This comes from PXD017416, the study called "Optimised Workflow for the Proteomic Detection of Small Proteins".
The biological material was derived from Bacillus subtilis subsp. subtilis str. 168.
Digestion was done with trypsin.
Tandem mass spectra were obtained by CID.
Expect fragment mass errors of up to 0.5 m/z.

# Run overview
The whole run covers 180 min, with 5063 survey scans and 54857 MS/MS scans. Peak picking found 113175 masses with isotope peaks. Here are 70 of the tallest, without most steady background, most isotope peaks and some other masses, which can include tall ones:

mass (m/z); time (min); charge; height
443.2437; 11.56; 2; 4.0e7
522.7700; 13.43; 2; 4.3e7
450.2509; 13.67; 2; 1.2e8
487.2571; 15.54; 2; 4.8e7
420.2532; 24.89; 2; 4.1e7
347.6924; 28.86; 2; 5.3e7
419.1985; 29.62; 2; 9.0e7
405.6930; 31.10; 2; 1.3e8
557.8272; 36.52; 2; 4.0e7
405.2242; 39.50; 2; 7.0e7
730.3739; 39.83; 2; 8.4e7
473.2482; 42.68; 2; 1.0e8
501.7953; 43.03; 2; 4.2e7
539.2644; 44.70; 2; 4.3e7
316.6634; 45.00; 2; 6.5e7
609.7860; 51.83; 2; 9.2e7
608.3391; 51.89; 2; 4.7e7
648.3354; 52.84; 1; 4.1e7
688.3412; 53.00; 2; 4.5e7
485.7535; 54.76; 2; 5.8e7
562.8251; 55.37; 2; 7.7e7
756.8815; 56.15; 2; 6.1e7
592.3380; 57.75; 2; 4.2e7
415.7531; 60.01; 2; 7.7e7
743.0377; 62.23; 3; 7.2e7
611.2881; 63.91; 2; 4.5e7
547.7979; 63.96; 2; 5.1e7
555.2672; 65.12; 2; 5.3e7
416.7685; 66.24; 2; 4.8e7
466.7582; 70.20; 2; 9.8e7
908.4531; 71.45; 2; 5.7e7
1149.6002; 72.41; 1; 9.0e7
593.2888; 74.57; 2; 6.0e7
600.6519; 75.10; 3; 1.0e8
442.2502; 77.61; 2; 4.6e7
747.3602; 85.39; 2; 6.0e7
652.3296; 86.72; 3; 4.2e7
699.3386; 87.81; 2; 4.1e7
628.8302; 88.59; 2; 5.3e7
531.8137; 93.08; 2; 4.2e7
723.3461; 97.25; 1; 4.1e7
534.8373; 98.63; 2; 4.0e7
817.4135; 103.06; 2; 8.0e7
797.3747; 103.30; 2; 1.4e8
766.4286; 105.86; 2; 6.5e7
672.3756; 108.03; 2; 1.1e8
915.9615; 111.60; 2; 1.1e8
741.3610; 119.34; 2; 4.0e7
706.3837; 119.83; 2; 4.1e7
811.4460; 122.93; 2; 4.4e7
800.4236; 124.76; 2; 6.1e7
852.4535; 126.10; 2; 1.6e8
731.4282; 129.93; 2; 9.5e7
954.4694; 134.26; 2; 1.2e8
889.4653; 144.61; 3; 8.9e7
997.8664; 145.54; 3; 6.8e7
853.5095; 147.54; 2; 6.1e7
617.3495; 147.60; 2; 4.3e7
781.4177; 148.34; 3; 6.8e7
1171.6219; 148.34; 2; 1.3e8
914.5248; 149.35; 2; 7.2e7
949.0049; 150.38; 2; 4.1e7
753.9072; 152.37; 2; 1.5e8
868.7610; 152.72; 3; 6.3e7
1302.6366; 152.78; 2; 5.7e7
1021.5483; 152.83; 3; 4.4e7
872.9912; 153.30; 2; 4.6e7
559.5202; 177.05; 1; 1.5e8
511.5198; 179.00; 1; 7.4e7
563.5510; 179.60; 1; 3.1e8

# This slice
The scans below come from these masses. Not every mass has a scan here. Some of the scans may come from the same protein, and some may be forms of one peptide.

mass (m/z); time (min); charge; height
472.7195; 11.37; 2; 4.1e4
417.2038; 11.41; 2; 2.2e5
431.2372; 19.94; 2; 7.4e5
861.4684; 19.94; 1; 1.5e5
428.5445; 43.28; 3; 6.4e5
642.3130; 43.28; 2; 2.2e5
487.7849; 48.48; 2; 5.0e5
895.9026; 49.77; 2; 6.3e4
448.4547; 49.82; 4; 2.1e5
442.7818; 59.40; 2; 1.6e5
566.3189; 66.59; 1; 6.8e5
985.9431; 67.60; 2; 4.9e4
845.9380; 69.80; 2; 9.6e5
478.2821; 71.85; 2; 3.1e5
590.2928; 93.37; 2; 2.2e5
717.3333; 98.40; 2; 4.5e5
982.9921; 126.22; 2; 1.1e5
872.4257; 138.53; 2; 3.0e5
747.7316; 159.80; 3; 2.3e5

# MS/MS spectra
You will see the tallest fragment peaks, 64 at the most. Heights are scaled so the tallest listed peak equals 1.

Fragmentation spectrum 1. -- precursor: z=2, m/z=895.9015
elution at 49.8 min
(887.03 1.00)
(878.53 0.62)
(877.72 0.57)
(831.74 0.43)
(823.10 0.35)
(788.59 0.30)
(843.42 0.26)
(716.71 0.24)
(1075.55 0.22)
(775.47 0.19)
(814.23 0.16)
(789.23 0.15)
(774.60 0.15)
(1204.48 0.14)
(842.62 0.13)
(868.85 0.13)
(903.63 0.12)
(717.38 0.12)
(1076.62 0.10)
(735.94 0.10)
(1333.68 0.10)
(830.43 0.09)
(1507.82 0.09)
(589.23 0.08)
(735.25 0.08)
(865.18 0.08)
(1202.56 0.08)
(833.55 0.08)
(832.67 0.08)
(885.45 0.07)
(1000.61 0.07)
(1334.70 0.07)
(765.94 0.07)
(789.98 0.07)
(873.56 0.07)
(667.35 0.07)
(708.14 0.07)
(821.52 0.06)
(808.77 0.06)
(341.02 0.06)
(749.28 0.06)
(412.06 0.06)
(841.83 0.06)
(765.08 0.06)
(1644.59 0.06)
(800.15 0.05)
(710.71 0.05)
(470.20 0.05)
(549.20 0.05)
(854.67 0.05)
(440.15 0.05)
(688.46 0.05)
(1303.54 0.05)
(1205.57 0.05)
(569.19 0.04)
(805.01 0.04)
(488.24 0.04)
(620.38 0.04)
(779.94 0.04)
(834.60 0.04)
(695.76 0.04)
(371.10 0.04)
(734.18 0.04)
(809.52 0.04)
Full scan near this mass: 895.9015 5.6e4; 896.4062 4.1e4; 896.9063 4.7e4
Call: ENDVEEGDKWTGFHK [0.99]
Protein: Iron uptake system component EfeM (efeM, P39596)
Peak assignments: 341.02 -> b3-H2O, 440.15 -> b4-H2O, 470.20 -> y4-H2O, 488.24 -> y4, 569.19 -> b5-H2O, 589.23 -> y5, 667.35 -> y11 2+, 688.46 -> a6, 716.71 -> y12 2+ or b6, 774.60 -> y13 2+, 775.47 -> y6, 823.10 -> b14 2+, 831.74 -> y14 2+, 885.45 -> y7-H2O, 887.03 -> precursor-H2O 2+, 903.63 -> y7, 1000.61 -> y8-H2O, 1075.55 -> y9, 1076.62 -> y9 M+1, 1202.56 -> b10, 1204.48 -> y10, 1205.57 -> y10 M+1, 1303.54 -> b11, 1333.68 -> y11, 1334.70 -> y11 M+1, 1507.82 -> b13

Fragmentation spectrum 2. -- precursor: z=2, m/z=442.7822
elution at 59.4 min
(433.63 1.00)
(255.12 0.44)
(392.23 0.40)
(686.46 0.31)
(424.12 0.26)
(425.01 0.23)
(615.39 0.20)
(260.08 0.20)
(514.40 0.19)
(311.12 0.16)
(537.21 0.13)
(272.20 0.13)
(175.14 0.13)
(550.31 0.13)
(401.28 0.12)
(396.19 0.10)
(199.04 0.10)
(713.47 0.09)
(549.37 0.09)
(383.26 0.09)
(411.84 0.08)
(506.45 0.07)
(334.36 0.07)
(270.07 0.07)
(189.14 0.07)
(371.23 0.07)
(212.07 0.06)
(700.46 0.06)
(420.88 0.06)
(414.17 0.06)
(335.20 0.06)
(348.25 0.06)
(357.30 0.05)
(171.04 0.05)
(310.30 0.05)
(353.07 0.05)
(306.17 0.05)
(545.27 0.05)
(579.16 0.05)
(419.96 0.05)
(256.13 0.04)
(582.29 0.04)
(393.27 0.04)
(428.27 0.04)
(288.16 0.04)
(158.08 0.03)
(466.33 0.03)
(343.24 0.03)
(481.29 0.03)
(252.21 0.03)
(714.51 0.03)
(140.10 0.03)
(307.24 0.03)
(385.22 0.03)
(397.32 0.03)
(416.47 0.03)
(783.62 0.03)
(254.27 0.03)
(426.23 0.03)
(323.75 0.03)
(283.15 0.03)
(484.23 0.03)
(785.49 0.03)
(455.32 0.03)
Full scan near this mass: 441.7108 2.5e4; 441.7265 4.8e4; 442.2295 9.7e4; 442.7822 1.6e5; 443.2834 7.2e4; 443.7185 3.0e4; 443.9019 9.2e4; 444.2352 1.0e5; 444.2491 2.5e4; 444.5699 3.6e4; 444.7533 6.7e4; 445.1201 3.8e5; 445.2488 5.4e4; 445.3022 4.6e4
Call: TPATILLR [0.99]
Protein: Putative sigma L-dependent transcriptional regulator YqiR (yqiR, P54529)
Peak assignments: 158.08 -> y1-NH3, 171.04 -> a2, 175.14 -> y1, 199.04 -> b2, 252.21 -> b3-H2O, 270.07 -> b3, 288.16 -> y2, 371.23 -> b4, 383.26 -> y3-H2O, 392.23 -> y7 2+, 401.28 -> y3, 433.63 -> precursor-H2O 2+, 466.33 -> b5-H2O, 484.23 -> b5, 514.40 -> y4, 615.39 -> y5, 686.46 -> y6

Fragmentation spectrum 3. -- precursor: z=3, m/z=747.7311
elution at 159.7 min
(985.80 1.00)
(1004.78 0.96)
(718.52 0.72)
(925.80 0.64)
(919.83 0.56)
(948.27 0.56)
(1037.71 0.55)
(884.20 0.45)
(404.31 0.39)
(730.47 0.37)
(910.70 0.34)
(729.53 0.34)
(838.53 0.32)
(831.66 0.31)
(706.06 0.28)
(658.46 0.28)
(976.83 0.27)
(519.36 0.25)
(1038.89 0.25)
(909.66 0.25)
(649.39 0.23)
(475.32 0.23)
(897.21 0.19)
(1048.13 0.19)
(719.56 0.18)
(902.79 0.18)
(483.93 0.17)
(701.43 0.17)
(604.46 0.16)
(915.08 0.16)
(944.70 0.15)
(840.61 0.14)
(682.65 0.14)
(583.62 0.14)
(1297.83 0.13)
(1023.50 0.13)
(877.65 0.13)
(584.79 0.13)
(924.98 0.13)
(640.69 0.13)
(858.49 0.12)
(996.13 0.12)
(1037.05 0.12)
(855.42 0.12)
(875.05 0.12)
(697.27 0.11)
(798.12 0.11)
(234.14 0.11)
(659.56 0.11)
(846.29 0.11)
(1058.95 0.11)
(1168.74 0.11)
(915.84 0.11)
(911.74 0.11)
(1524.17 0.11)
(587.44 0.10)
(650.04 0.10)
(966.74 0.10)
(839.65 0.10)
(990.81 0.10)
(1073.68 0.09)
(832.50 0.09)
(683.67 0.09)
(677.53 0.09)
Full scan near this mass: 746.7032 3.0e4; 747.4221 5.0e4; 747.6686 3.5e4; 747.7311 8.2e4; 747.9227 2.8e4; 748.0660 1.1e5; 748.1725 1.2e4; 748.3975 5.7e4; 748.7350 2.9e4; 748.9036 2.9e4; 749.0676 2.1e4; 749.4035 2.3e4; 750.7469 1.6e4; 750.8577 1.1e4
Call: (+57.02)-LTPEQIVAGAMELLNEAGISK [0.45]
Protein: Iron uptake system component EfeM (efeM, P39596), if the peptide is right
Peak assignments: 234.14 -> y2, 404.31 -> y4, 475.32 -> y5, 519.36 -> b10 2+, 587.44 -> y6-NH3, 604.46 -> y6, 640.69 -> b12-H2O 2+, 649.39 -> b12 2+, 697.27 -> b13-H2O 2+, 701.43 -> y7-NH3, 706.06 -> b13 2+, 718.52 -> y7, 719.56 -> y7 M+1, 831.66 -> y8, 832.50 -> y8 M+1, 838.53 -> b7, 839.65 -> b7 M+1, 875.05 -> b16-H2O 2+, 884.20 -> b16 2+, 909.66 -> b8, 910.70 -> b17-H2O 2+, 919.83 -> b17 2+, 944.70 -> y9, 948.27 -> b18 2+, 966.74 -> b9, 976.83 -> y19-H2O 2+, 985.80 -> y19 2+, 1004.78 -> b19 2+, 1037.71 -> b10, 1038.89 -> b10 M+1, 1048.13 -> b20 2+, 1073.68 -> y10, 1168.74 -> b11, 1297.83 -> b12

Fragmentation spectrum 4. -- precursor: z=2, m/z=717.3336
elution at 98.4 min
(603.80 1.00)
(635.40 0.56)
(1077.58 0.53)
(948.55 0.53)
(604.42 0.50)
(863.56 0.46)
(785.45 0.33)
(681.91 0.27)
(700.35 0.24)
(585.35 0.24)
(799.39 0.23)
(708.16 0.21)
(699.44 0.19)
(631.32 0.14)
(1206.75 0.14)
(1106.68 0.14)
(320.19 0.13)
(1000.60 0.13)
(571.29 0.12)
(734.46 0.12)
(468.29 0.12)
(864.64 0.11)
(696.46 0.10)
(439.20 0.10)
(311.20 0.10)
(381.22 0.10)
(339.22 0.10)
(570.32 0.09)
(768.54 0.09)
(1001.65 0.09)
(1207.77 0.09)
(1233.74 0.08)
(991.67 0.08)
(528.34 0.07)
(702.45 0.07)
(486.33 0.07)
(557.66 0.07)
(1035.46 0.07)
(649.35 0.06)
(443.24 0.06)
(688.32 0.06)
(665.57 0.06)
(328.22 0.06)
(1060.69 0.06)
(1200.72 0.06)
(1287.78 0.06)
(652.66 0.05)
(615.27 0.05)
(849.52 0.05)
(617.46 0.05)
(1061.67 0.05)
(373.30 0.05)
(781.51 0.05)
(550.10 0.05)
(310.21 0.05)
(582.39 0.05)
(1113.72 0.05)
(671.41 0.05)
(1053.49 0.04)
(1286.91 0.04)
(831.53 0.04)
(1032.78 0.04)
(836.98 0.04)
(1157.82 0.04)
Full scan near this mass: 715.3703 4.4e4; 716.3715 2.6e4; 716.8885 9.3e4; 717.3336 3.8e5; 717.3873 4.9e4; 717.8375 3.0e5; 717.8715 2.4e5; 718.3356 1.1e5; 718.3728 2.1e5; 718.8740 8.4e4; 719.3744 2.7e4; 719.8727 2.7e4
Call: EAGVEYAEGFFSK [0.99]
Protein: N-acetyl-alpha-D-glucosaminyl L-malate deacetylase 1 (bshB1, P42981)
Peak assignments: 339.22 -> b4-H2O, 381.22 -> y3, 468.29 -> b5-H2O, 486.33 -> b5, 528.34 -> y4, 585.35 -> y5, 617.46 -> y11 2+, 631.32 -> b6-H2O, 649.35 -> b6, 696.46 -> y6-H2O, 702.45 -> b7-H2O, 708.16 -> precursor-H2O 2+, 785.45 -> y7, 831.53 -> b8-H2O, 849.52 -> b8, 948.55 -> y8, 1035.46 -> b10-H2O, 1053.49 -> b10, 1077.58 -> y9, 1200.72 -> b11, 1233.74 -> y11

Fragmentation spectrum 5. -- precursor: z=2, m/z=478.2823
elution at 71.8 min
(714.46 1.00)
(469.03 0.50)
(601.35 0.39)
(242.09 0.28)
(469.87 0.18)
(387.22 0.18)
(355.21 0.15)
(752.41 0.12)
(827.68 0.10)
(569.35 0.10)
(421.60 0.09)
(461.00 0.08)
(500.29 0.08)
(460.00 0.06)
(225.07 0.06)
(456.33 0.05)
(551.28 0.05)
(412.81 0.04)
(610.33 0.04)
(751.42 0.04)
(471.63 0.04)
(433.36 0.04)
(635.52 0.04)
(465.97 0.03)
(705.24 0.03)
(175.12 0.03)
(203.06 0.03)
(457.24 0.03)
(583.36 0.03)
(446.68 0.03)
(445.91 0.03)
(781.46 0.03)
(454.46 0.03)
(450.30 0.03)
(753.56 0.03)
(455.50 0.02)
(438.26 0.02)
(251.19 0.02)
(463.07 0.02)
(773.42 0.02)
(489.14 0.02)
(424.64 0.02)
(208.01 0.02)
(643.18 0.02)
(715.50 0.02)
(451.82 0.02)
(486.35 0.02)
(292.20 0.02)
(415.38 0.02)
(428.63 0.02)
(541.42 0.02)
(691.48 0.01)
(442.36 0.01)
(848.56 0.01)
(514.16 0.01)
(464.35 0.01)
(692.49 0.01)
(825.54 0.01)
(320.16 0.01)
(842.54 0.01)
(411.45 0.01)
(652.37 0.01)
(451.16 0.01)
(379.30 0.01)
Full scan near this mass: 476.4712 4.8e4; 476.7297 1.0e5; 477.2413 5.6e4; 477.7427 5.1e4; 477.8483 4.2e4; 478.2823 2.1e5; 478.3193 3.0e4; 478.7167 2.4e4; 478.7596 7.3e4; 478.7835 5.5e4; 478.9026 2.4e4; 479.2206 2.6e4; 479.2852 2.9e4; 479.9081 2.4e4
Call: IQLTLPDR [0.99]
Protein: N-acetyl-alpha-D-glucosaminyl L-malate deacetylase 1 (bshB1, P42981)
Peak assignments: 175.12 -> y1, 225.07 -> b2-NH3, 242.09 -> b2, 355.21 -> b3, 387.22 -> y3, 421.60 -> y7 2+, 438.26 -> b4-H2O, 456.33 -> b4, 469.03 -> precursor-H2O 2+, 500.29 -> y4, 551.28 -> b5-H2O, 569.35 -> b5, 583.36 -> y5-H2O, 601.35 -> y5, 714.46 -> y6, 715.50 -> y6 M+1, 781.46 -> b7

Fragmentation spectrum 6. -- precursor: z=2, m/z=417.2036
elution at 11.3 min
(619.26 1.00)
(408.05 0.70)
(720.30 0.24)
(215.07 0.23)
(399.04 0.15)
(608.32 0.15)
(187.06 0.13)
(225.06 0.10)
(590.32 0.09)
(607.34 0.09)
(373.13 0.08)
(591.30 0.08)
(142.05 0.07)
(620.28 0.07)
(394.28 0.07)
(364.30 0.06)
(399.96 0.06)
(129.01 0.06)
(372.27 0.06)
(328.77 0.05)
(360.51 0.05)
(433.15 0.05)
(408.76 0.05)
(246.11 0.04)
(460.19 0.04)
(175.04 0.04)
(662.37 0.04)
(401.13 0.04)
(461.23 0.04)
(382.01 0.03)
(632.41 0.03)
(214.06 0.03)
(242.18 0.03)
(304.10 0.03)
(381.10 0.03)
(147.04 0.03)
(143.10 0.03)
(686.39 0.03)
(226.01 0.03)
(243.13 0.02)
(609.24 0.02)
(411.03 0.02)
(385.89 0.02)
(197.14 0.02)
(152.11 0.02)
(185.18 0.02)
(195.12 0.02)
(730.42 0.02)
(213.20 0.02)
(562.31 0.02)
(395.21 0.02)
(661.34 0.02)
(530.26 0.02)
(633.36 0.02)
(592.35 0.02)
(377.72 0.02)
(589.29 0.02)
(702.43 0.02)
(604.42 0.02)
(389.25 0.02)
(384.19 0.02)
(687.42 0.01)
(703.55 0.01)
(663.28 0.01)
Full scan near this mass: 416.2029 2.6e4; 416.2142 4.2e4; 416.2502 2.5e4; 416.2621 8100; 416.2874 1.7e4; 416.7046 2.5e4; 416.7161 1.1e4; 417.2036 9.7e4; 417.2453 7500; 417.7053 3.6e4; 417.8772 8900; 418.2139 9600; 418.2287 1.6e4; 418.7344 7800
Call: ITGEEER [0.99]
Protein: Iron uptake system component EfeM (efeM, P39596)
Peak assignments: 175.04 -> y1, 187.06 -> a2, 197.14 -> b2-H2O, 215.07 -> b2, 304.10 -> y2, 373.13 -> a4, 408.05 -> precursor-H2O 2+, 433.15 -> y3, 619.26 -> y5, 620.28 -> y5 M+1, 720.30 -> y6

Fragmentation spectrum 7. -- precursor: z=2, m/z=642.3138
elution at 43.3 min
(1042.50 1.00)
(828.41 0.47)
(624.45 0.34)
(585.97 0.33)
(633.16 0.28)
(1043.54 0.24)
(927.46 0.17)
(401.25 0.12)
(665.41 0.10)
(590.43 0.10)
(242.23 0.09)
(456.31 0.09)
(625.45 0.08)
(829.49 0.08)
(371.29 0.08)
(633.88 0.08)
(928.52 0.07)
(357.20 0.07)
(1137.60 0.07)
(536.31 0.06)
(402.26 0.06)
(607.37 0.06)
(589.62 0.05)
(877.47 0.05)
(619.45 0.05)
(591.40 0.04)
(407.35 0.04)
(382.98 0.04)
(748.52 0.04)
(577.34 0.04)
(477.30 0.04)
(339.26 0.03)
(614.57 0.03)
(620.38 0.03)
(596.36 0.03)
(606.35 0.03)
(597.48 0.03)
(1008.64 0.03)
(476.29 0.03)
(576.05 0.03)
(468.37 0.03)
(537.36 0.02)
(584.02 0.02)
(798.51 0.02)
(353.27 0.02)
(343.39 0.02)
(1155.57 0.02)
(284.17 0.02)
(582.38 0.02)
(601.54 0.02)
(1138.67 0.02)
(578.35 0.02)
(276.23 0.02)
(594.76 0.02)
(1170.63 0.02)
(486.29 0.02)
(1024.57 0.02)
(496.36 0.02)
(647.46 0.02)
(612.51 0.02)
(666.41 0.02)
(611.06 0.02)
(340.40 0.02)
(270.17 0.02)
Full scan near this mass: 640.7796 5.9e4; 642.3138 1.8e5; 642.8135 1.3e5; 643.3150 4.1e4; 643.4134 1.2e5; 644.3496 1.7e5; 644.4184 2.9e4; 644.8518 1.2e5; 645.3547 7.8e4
Call: LKDVYEEMEK [0.99]
Protein: Putative disulfide oxidoreductase YuzD (yuzD, O32118)
Peak assignments: 242.23 -> b2, 276.23 -> y2, 339.26 -> b3-H2O, 357.20 -> b3, 407.35 -> y3, 456.31 -> b4, 536.31 -> y4, 537.36 -> y4 M+1, 585.97 -> y9 2+, 619.45 -> b5, 633.16 -> precursor-H2O 2+, 665.41 -> y5, 666.41 -> y5 M+1, 748.52 -> b6, 828.41 -> y6, 829.49 -> y6 M+1, 877.47 -> b7, 927.46 -> y7, 928.52 -> y7 M+1, 1008.64 -> b8, 1024.57 -> y8-H2O, 1042.50 -> y8, 1043.54 -> y8 M+1, 1137.60 -> b9, 1138.67 -> b9 M+1, 1170.63 -> y9

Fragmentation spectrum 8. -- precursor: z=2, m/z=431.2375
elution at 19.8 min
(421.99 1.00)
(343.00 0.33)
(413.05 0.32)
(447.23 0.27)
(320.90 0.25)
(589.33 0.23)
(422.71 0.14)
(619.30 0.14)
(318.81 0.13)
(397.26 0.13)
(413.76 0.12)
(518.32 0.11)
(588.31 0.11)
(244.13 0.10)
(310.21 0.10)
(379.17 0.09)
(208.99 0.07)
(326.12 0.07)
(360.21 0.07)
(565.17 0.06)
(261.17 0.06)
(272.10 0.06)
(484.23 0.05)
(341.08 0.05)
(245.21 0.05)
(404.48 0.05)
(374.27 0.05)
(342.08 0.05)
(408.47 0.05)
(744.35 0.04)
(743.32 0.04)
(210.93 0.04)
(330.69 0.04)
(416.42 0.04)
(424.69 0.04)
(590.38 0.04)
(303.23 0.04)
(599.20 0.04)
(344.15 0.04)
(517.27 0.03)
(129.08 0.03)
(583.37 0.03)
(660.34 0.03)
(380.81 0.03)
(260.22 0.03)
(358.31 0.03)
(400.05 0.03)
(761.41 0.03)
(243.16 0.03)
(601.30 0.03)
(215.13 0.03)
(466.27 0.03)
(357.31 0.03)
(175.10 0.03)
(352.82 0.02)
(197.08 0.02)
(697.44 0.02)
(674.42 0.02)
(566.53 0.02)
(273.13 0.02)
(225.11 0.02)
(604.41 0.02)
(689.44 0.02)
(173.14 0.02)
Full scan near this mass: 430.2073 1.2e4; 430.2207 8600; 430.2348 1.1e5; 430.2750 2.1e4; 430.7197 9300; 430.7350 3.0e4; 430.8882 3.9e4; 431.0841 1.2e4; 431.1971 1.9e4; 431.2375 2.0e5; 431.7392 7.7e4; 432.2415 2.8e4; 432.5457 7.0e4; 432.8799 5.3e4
Call: EITASVNK [0.99]
Protein: Iron uptake system component EfeM (efeM, P39596)
Peak assignments: 129.08 -> y1-H2O, 215.13 -> a2, 225.11 -> b2-H2O, 244.13 -> y2-NH3, 261.17 -> y2, 310.21 -> y6 2+, 326.12 -> b3-H2O, 360.21 -> y3, 397.26 -> b4-H2O, 421.99 -> precursor-H2O 2+, 447.23 -> y4, 484.23 -> b5-H2O, 518.32 -> y5, 583.37 -> b6-H2O, 619.30 -> y6, 697.44 -> b7-H2O

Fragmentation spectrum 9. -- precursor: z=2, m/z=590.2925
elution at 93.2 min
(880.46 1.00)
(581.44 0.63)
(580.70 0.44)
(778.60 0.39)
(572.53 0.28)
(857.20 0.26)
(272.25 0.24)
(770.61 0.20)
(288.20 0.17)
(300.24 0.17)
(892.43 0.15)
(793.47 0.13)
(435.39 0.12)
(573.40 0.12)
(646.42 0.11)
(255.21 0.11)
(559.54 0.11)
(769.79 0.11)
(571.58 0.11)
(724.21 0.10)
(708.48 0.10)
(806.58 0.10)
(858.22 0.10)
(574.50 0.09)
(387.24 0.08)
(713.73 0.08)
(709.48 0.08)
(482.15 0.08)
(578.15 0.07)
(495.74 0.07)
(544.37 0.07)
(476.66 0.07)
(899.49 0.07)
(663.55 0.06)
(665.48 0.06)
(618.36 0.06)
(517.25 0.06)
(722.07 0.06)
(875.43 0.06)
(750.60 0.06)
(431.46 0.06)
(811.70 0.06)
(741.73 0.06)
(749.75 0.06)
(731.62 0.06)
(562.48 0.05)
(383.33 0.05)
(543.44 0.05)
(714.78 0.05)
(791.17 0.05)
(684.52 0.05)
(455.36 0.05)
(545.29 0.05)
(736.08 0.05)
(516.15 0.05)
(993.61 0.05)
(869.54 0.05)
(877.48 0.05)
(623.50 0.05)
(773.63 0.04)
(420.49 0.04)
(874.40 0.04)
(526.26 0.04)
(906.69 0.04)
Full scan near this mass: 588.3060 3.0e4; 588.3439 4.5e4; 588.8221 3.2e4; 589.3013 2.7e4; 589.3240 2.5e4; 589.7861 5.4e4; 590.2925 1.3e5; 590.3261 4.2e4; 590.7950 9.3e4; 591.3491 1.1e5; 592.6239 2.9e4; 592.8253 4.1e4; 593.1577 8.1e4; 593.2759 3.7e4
Call: WLSFENDIR [0.99]
Protein: Iron uptake system component EfeM (efeM, P39596)
Peak assignments: 272.25 -> a2, 288.20 -> y2, 300.24 -> b2, 387.24 -> b3, 581.44 -> precursor-H2O 2+, 646.42 -> y5, 793.47 -> y6, 874.40 -> b7-H2O, 875.43 -> b7-NH3, 880.46 -> y7, 892.43 -> b7, 993.61 -> y8

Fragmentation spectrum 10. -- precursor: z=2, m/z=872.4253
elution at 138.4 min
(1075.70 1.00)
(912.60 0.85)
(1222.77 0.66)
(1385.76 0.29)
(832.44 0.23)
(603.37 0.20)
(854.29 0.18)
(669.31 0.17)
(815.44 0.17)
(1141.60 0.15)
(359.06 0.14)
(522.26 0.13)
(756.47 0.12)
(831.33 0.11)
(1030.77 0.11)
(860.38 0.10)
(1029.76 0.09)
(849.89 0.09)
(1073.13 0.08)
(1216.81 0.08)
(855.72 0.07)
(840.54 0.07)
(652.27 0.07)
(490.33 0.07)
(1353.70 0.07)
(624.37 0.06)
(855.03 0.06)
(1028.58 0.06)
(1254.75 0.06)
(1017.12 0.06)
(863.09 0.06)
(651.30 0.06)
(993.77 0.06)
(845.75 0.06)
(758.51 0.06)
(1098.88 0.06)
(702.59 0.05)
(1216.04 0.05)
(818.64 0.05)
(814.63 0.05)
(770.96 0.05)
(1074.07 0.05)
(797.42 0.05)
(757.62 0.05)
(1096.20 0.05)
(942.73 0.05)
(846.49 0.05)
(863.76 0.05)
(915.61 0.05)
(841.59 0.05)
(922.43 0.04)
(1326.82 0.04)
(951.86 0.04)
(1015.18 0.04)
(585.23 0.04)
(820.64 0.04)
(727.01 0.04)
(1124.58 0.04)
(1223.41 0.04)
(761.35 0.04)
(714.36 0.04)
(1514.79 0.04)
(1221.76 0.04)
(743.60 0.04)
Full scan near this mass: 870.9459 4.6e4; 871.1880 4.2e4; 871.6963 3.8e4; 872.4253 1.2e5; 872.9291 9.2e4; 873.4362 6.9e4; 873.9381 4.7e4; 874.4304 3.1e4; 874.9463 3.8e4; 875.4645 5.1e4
Call: NDEYFYPLVLVEDK [0.99]
Protein: Putative disulfide oxidoreductase YuzD (yuzD, O32118)
Peak assignments: 359.06 -> b3, 490.33 -> y4, 522.26 -> b4, 603.37 -> y5, 651.30 -> b5-H2O, 652.27 -> b5-NH3, 669.31 -> b5, 702.59 -> y6, 832.44 -> b6, 912.60 -> y8, 1075.70 -> y9, 1124.58 -> b9-NH3, 1141.60 -> b9, 1222.77 -> y10, 1254.75 -> b10, 1353.70 -> b11, 1385.76 -> y11, 1514.79 -> y12

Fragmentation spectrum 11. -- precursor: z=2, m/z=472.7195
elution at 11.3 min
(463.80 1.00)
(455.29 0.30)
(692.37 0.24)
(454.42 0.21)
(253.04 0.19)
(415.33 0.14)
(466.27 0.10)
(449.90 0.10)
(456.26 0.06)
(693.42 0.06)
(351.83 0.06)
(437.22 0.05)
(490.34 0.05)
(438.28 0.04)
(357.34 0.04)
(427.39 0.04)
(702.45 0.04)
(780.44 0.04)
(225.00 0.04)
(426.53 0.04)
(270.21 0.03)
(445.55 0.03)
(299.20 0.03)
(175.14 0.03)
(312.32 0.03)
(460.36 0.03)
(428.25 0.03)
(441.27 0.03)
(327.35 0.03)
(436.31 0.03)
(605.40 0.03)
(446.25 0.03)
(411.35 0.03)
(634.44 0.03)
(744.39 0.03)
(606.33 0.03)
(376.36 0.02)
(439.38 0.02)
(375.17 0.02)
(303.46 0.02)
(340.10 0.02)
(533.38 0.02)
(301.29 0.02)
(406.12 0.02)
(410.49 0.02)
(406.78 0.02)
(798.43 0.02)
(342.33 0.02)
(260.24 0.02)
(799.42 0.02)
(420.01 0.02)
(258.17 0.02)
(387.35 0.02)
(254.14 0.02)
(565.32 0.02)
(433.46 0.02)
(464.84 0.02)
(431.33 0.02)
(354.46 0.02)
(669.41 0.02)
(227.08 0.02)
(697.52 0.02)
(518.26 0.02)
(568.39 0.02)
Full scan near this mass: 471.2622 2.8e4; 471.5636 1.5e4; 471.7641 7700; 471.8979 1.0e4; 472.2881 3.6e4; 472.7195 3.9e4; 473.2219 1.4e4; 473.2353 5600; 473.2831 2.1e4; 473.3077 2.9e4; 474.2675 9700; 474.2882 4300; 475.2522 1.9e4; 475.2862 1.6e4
Call: DHSDLTEK [0.99]
Protein: Iron uptake system component EfeM (efeM, P39596)
Peak assignments: 253.04 -> b2, 340.10 -> b3, 415.33 -> y7 2+, 437.22 -> b4-H2O, 455.29 -> b4, 456.26 -> b4 M+1, 463.80 -> precursor-H2O 2+, 490.34 -> y4, 605.40 -> y5, 692.37 -> y6, 693.42 -> y6 M+1, 780.44 -> b7-H2O, 798.43 -> b7

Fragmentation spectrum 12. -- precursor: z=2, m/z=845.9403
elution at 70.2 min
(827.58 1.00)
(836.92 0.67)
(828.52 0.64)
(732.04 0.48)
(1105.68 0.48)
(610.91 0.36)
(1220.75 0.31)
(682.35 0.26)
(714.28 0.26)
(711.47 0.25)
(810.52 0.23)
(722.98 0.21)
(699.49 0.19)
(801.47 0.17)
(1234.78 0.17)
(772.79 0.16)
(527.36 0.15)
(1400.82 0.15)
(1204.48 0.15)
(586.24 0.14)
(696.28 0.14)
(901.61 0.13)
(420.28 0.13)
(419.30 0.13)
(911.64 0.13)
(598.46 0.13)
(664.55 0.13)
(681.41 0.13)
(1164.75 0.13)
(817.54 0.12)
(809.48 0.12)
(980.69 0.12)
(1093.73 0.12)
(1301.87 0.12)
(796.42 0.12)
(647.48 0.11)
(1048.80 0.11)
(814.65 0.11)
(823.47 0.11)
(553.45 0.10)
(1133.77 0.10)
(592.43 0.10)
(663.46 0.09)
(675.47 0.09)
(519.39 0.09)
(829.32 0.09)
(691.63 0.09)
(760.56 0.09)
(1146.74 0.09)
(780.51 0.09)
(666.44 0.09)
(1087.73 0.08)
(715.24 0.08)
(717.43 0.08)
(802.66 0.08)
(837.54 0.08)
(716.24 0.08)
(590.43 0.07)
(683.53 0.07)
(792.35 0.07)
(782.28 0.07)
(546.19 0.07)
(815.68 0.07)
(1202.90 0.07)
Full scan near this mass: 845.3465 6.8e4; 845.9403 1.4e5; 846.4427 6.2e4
Call: VELEN(+0.98)GHTVLAHVSGK [0.99]
Protein: Translation initiation factor IF-1 (infA, P20458)
Peak assignments: 527.36 -> y5, 553.45 -> y11 2+, 586.24 -> b5, 598.46 -> y6, 610.91 -> y12 2+, 675.47 -> y13 2+, 711.47 -> y7, 732.04 -> y14 2+, 780.51 -> b7, 796.42 -> y15 2+, 810.52 -> y8, 836.92 -> precursor-H2O 2+, 911.64 -> y9, 1093.73 -> b10, 1105.68 -> y11, 1146.74 -> b11-H2O, 1164.75 -> b11, 1220.75 -> y12, 1400.82 -> b13

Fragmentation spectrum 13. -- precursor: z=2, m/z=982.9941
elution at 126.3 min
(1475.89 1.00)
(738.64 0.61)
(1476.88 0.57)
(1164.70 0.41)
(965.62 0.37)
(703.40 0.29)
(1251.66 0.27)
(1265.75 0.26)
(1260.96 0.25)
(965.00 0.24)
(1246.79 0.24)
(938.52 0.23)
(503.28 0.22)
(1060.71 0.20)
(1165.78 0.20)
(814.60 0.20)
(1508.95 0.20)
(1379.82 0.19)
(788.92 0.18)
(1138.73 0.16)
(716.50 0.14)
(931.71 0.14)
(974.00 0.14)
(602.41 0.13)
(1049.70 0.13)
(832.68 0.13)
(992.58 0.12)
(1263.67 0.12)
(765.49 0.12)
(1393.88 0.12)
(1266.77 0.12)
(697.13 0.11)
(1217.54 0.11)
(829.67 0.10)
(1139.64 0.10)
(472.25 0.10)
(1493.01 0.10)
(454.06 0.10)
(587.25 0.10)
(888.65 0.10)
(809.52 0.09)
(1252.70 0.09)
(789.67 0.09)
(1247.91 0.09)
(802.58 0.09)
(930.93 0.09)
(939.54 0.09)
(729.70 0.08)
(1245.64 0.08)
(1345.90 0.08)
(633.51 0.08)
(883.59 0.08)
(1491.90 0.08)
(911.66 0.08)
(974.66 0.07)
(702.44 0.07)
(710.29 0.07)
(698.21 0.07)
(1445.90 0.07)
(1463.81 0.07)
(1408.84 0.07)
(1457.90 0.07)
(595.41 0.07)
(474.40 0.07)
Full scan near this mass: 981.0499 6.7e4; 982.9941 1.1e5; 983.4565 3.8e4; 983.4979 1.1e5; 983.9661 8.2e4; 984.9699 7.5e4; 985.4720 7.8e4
Call: DSVSTPLTN(+0.98)GYIEIVEAR [0.99]
Protein: N-acetyl-alpha-D-glucosaminyl L-malate deacetylase 1 (bshB1, P42981)
Peak assignments: 472.25 -> b5-H2O, 474.40 -> y4, 587.25 -> b6 or y5, 633.51 -> y11 2+, 716.50 -> y6, 738.64 -> y13 2+, 788.92 -> y14 2+, 829.67 -> y7, 832.68 -> y15 2+, 974.00 -> precursor-H2O 2+, 992.58 -> y8, 1049.70 -> y9, 1164.70 -> y10, 1165.78 -> y10 M+1, 1265.75 -> y11, 1266.77 -> y11 M+1, 1457.90 -> y13-H2O, 1463.81 -> a14, 1475.89 -> y13, 1476.88 -> y13 M+1, 1491.90 -> b14

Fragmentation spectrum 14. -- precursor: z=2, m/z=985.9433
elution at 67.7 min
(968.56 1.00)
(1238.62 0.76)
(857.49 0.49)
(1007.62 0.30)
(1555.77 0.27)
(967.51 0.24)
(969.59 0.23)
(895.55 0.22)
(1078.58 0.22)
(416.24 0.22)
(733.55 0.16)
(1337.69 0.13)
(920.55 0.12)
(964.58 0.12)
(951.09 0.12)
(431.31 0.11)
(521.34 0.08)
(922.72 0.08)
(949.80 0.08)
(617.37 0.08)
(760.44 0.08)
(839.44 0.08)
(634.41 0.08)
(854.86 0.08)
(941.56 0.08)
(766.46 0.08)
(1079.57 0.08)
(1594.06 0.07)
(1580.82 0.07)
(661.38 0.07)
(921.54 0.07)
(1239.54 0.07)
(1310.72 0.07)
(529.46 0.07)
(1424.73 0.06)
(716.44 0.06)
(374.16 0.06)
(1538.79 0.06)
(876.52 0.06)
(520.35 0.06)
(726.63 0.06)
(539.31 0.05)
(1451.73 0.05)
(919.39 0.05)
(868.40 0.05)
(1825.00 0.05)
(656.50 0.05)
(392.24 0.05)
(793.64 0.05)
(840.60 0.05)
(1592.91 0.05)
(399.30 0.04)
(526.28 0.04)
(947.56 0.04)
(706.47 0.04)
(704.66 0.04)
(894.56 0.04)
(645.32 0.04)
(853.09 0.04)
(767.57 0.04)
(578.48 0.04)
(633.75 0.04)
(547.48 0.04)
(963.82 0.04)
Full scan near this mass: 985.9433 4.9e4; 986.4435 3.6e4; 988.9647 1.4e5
Call: VYGAENVC(+57.02)ASC(+57.02)VNMPTAK [0.99]
Protein: Putative disulfide oxidoreductase YuzD (yuzD, O32118)
Peak assignments: 399.30 -> y4-NH3, 416.24 -> y4, 520.35 -> b5, 529.46 -> y5-H2O, 547.48 -> y5, 617.37 -> b6-NH3, 634.41 -> b6, 661.38 -> y6, 716.44 -> b7-NH3, 726.63 -> y13 2+, 733.55 -> b7, 760.44 -> y7, 876.52 -> b8-NH3, 920.55 -> y8, 921.54 -> y8 M+1, 947.56 -> b9-NH3, 964.58 -> b9, 1007.62 -> y9, 1078.58 -> y10, 1079.57 -> y10 M+1, 1238.62 -> y11, 1239.54 -> y11 M+1, 1310.72 -> b12, 1337.69 -> y12, 1424.73 -> b13, 1451.73 -> y13, 1538.79 -> b14-NH3, 1555.77 -> b14, 1580.82 -> y14, 1825.00 -> b17

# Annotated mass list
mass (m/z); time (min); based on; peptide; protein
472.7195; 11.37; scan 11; DHSDLTEK; efeM
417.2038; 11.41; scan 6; ITGEEER; efeM
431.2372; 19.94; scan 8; EITASVNK; efeM
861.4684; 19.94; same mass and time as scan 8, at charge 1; EITASVNK; efeM
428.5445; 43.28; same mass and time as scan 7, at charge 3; LKDVYEEMEK; yuzD
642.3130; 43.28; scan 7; LKDVYEEMEK; yuzD
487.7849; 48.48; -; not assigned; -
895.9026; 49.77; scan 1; ENDVEEGDKWTGFHK; efeM
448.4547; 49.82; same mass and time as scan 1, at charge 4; ENDVEEGDKWTGFHK; efeM
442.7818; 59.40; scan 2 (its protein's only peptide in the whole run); TPATILLR; yqiR (rests on one peptide)
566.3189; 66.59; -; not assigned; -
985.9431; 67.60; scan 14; VYGAENVC(+57.02)ASC(+57.02)VNMPTAK; yuzD
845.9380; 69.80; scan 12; VELEN(+0.98)GHTVLAHVSGK; infA
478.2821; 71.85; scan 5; IQLTLPDR; bshB1
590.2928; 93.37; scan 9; WLSFENDIR; efeM
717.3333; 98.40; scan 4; EAGVEYAEGFFSK; bshB1
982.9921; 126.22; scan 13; DSVSTPLTN(+0.98)GYIEIVEAR; bshB1
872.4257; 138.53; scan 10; NDEYFYPLVLVEDK; yuzD
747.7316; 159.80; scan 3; (+57.02)-LTPEQIVAGAMELLNEAGISK (only a guess); efeM, if the peptide is right

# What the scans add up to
- Scans 1, 6, 8, 9 and 11: 5 peptides of Iron uptake system component EfeM (efeM, P39596). These scans cover residues 42-49, 80-88, 216-230, 288-294 and 324-331 of its 385 residues. Scan 3 may belong here too.
- Scans 4, 5 and 13: 3 peptides of N-acetyl-alpha-D-glucosaminyl L-malate deacetylase 1 (bshB1, P42981). These scans cover residues 70-77, 186-203 and 210-222 of its 236 residues.
- Scans 7, 10 and 14: 3 peptides of Putative disulfide oxidoreductase YuzD (yuzD, O32118). These scans cover residues 9-26, 70-83 and 92-101 of its 108 residues.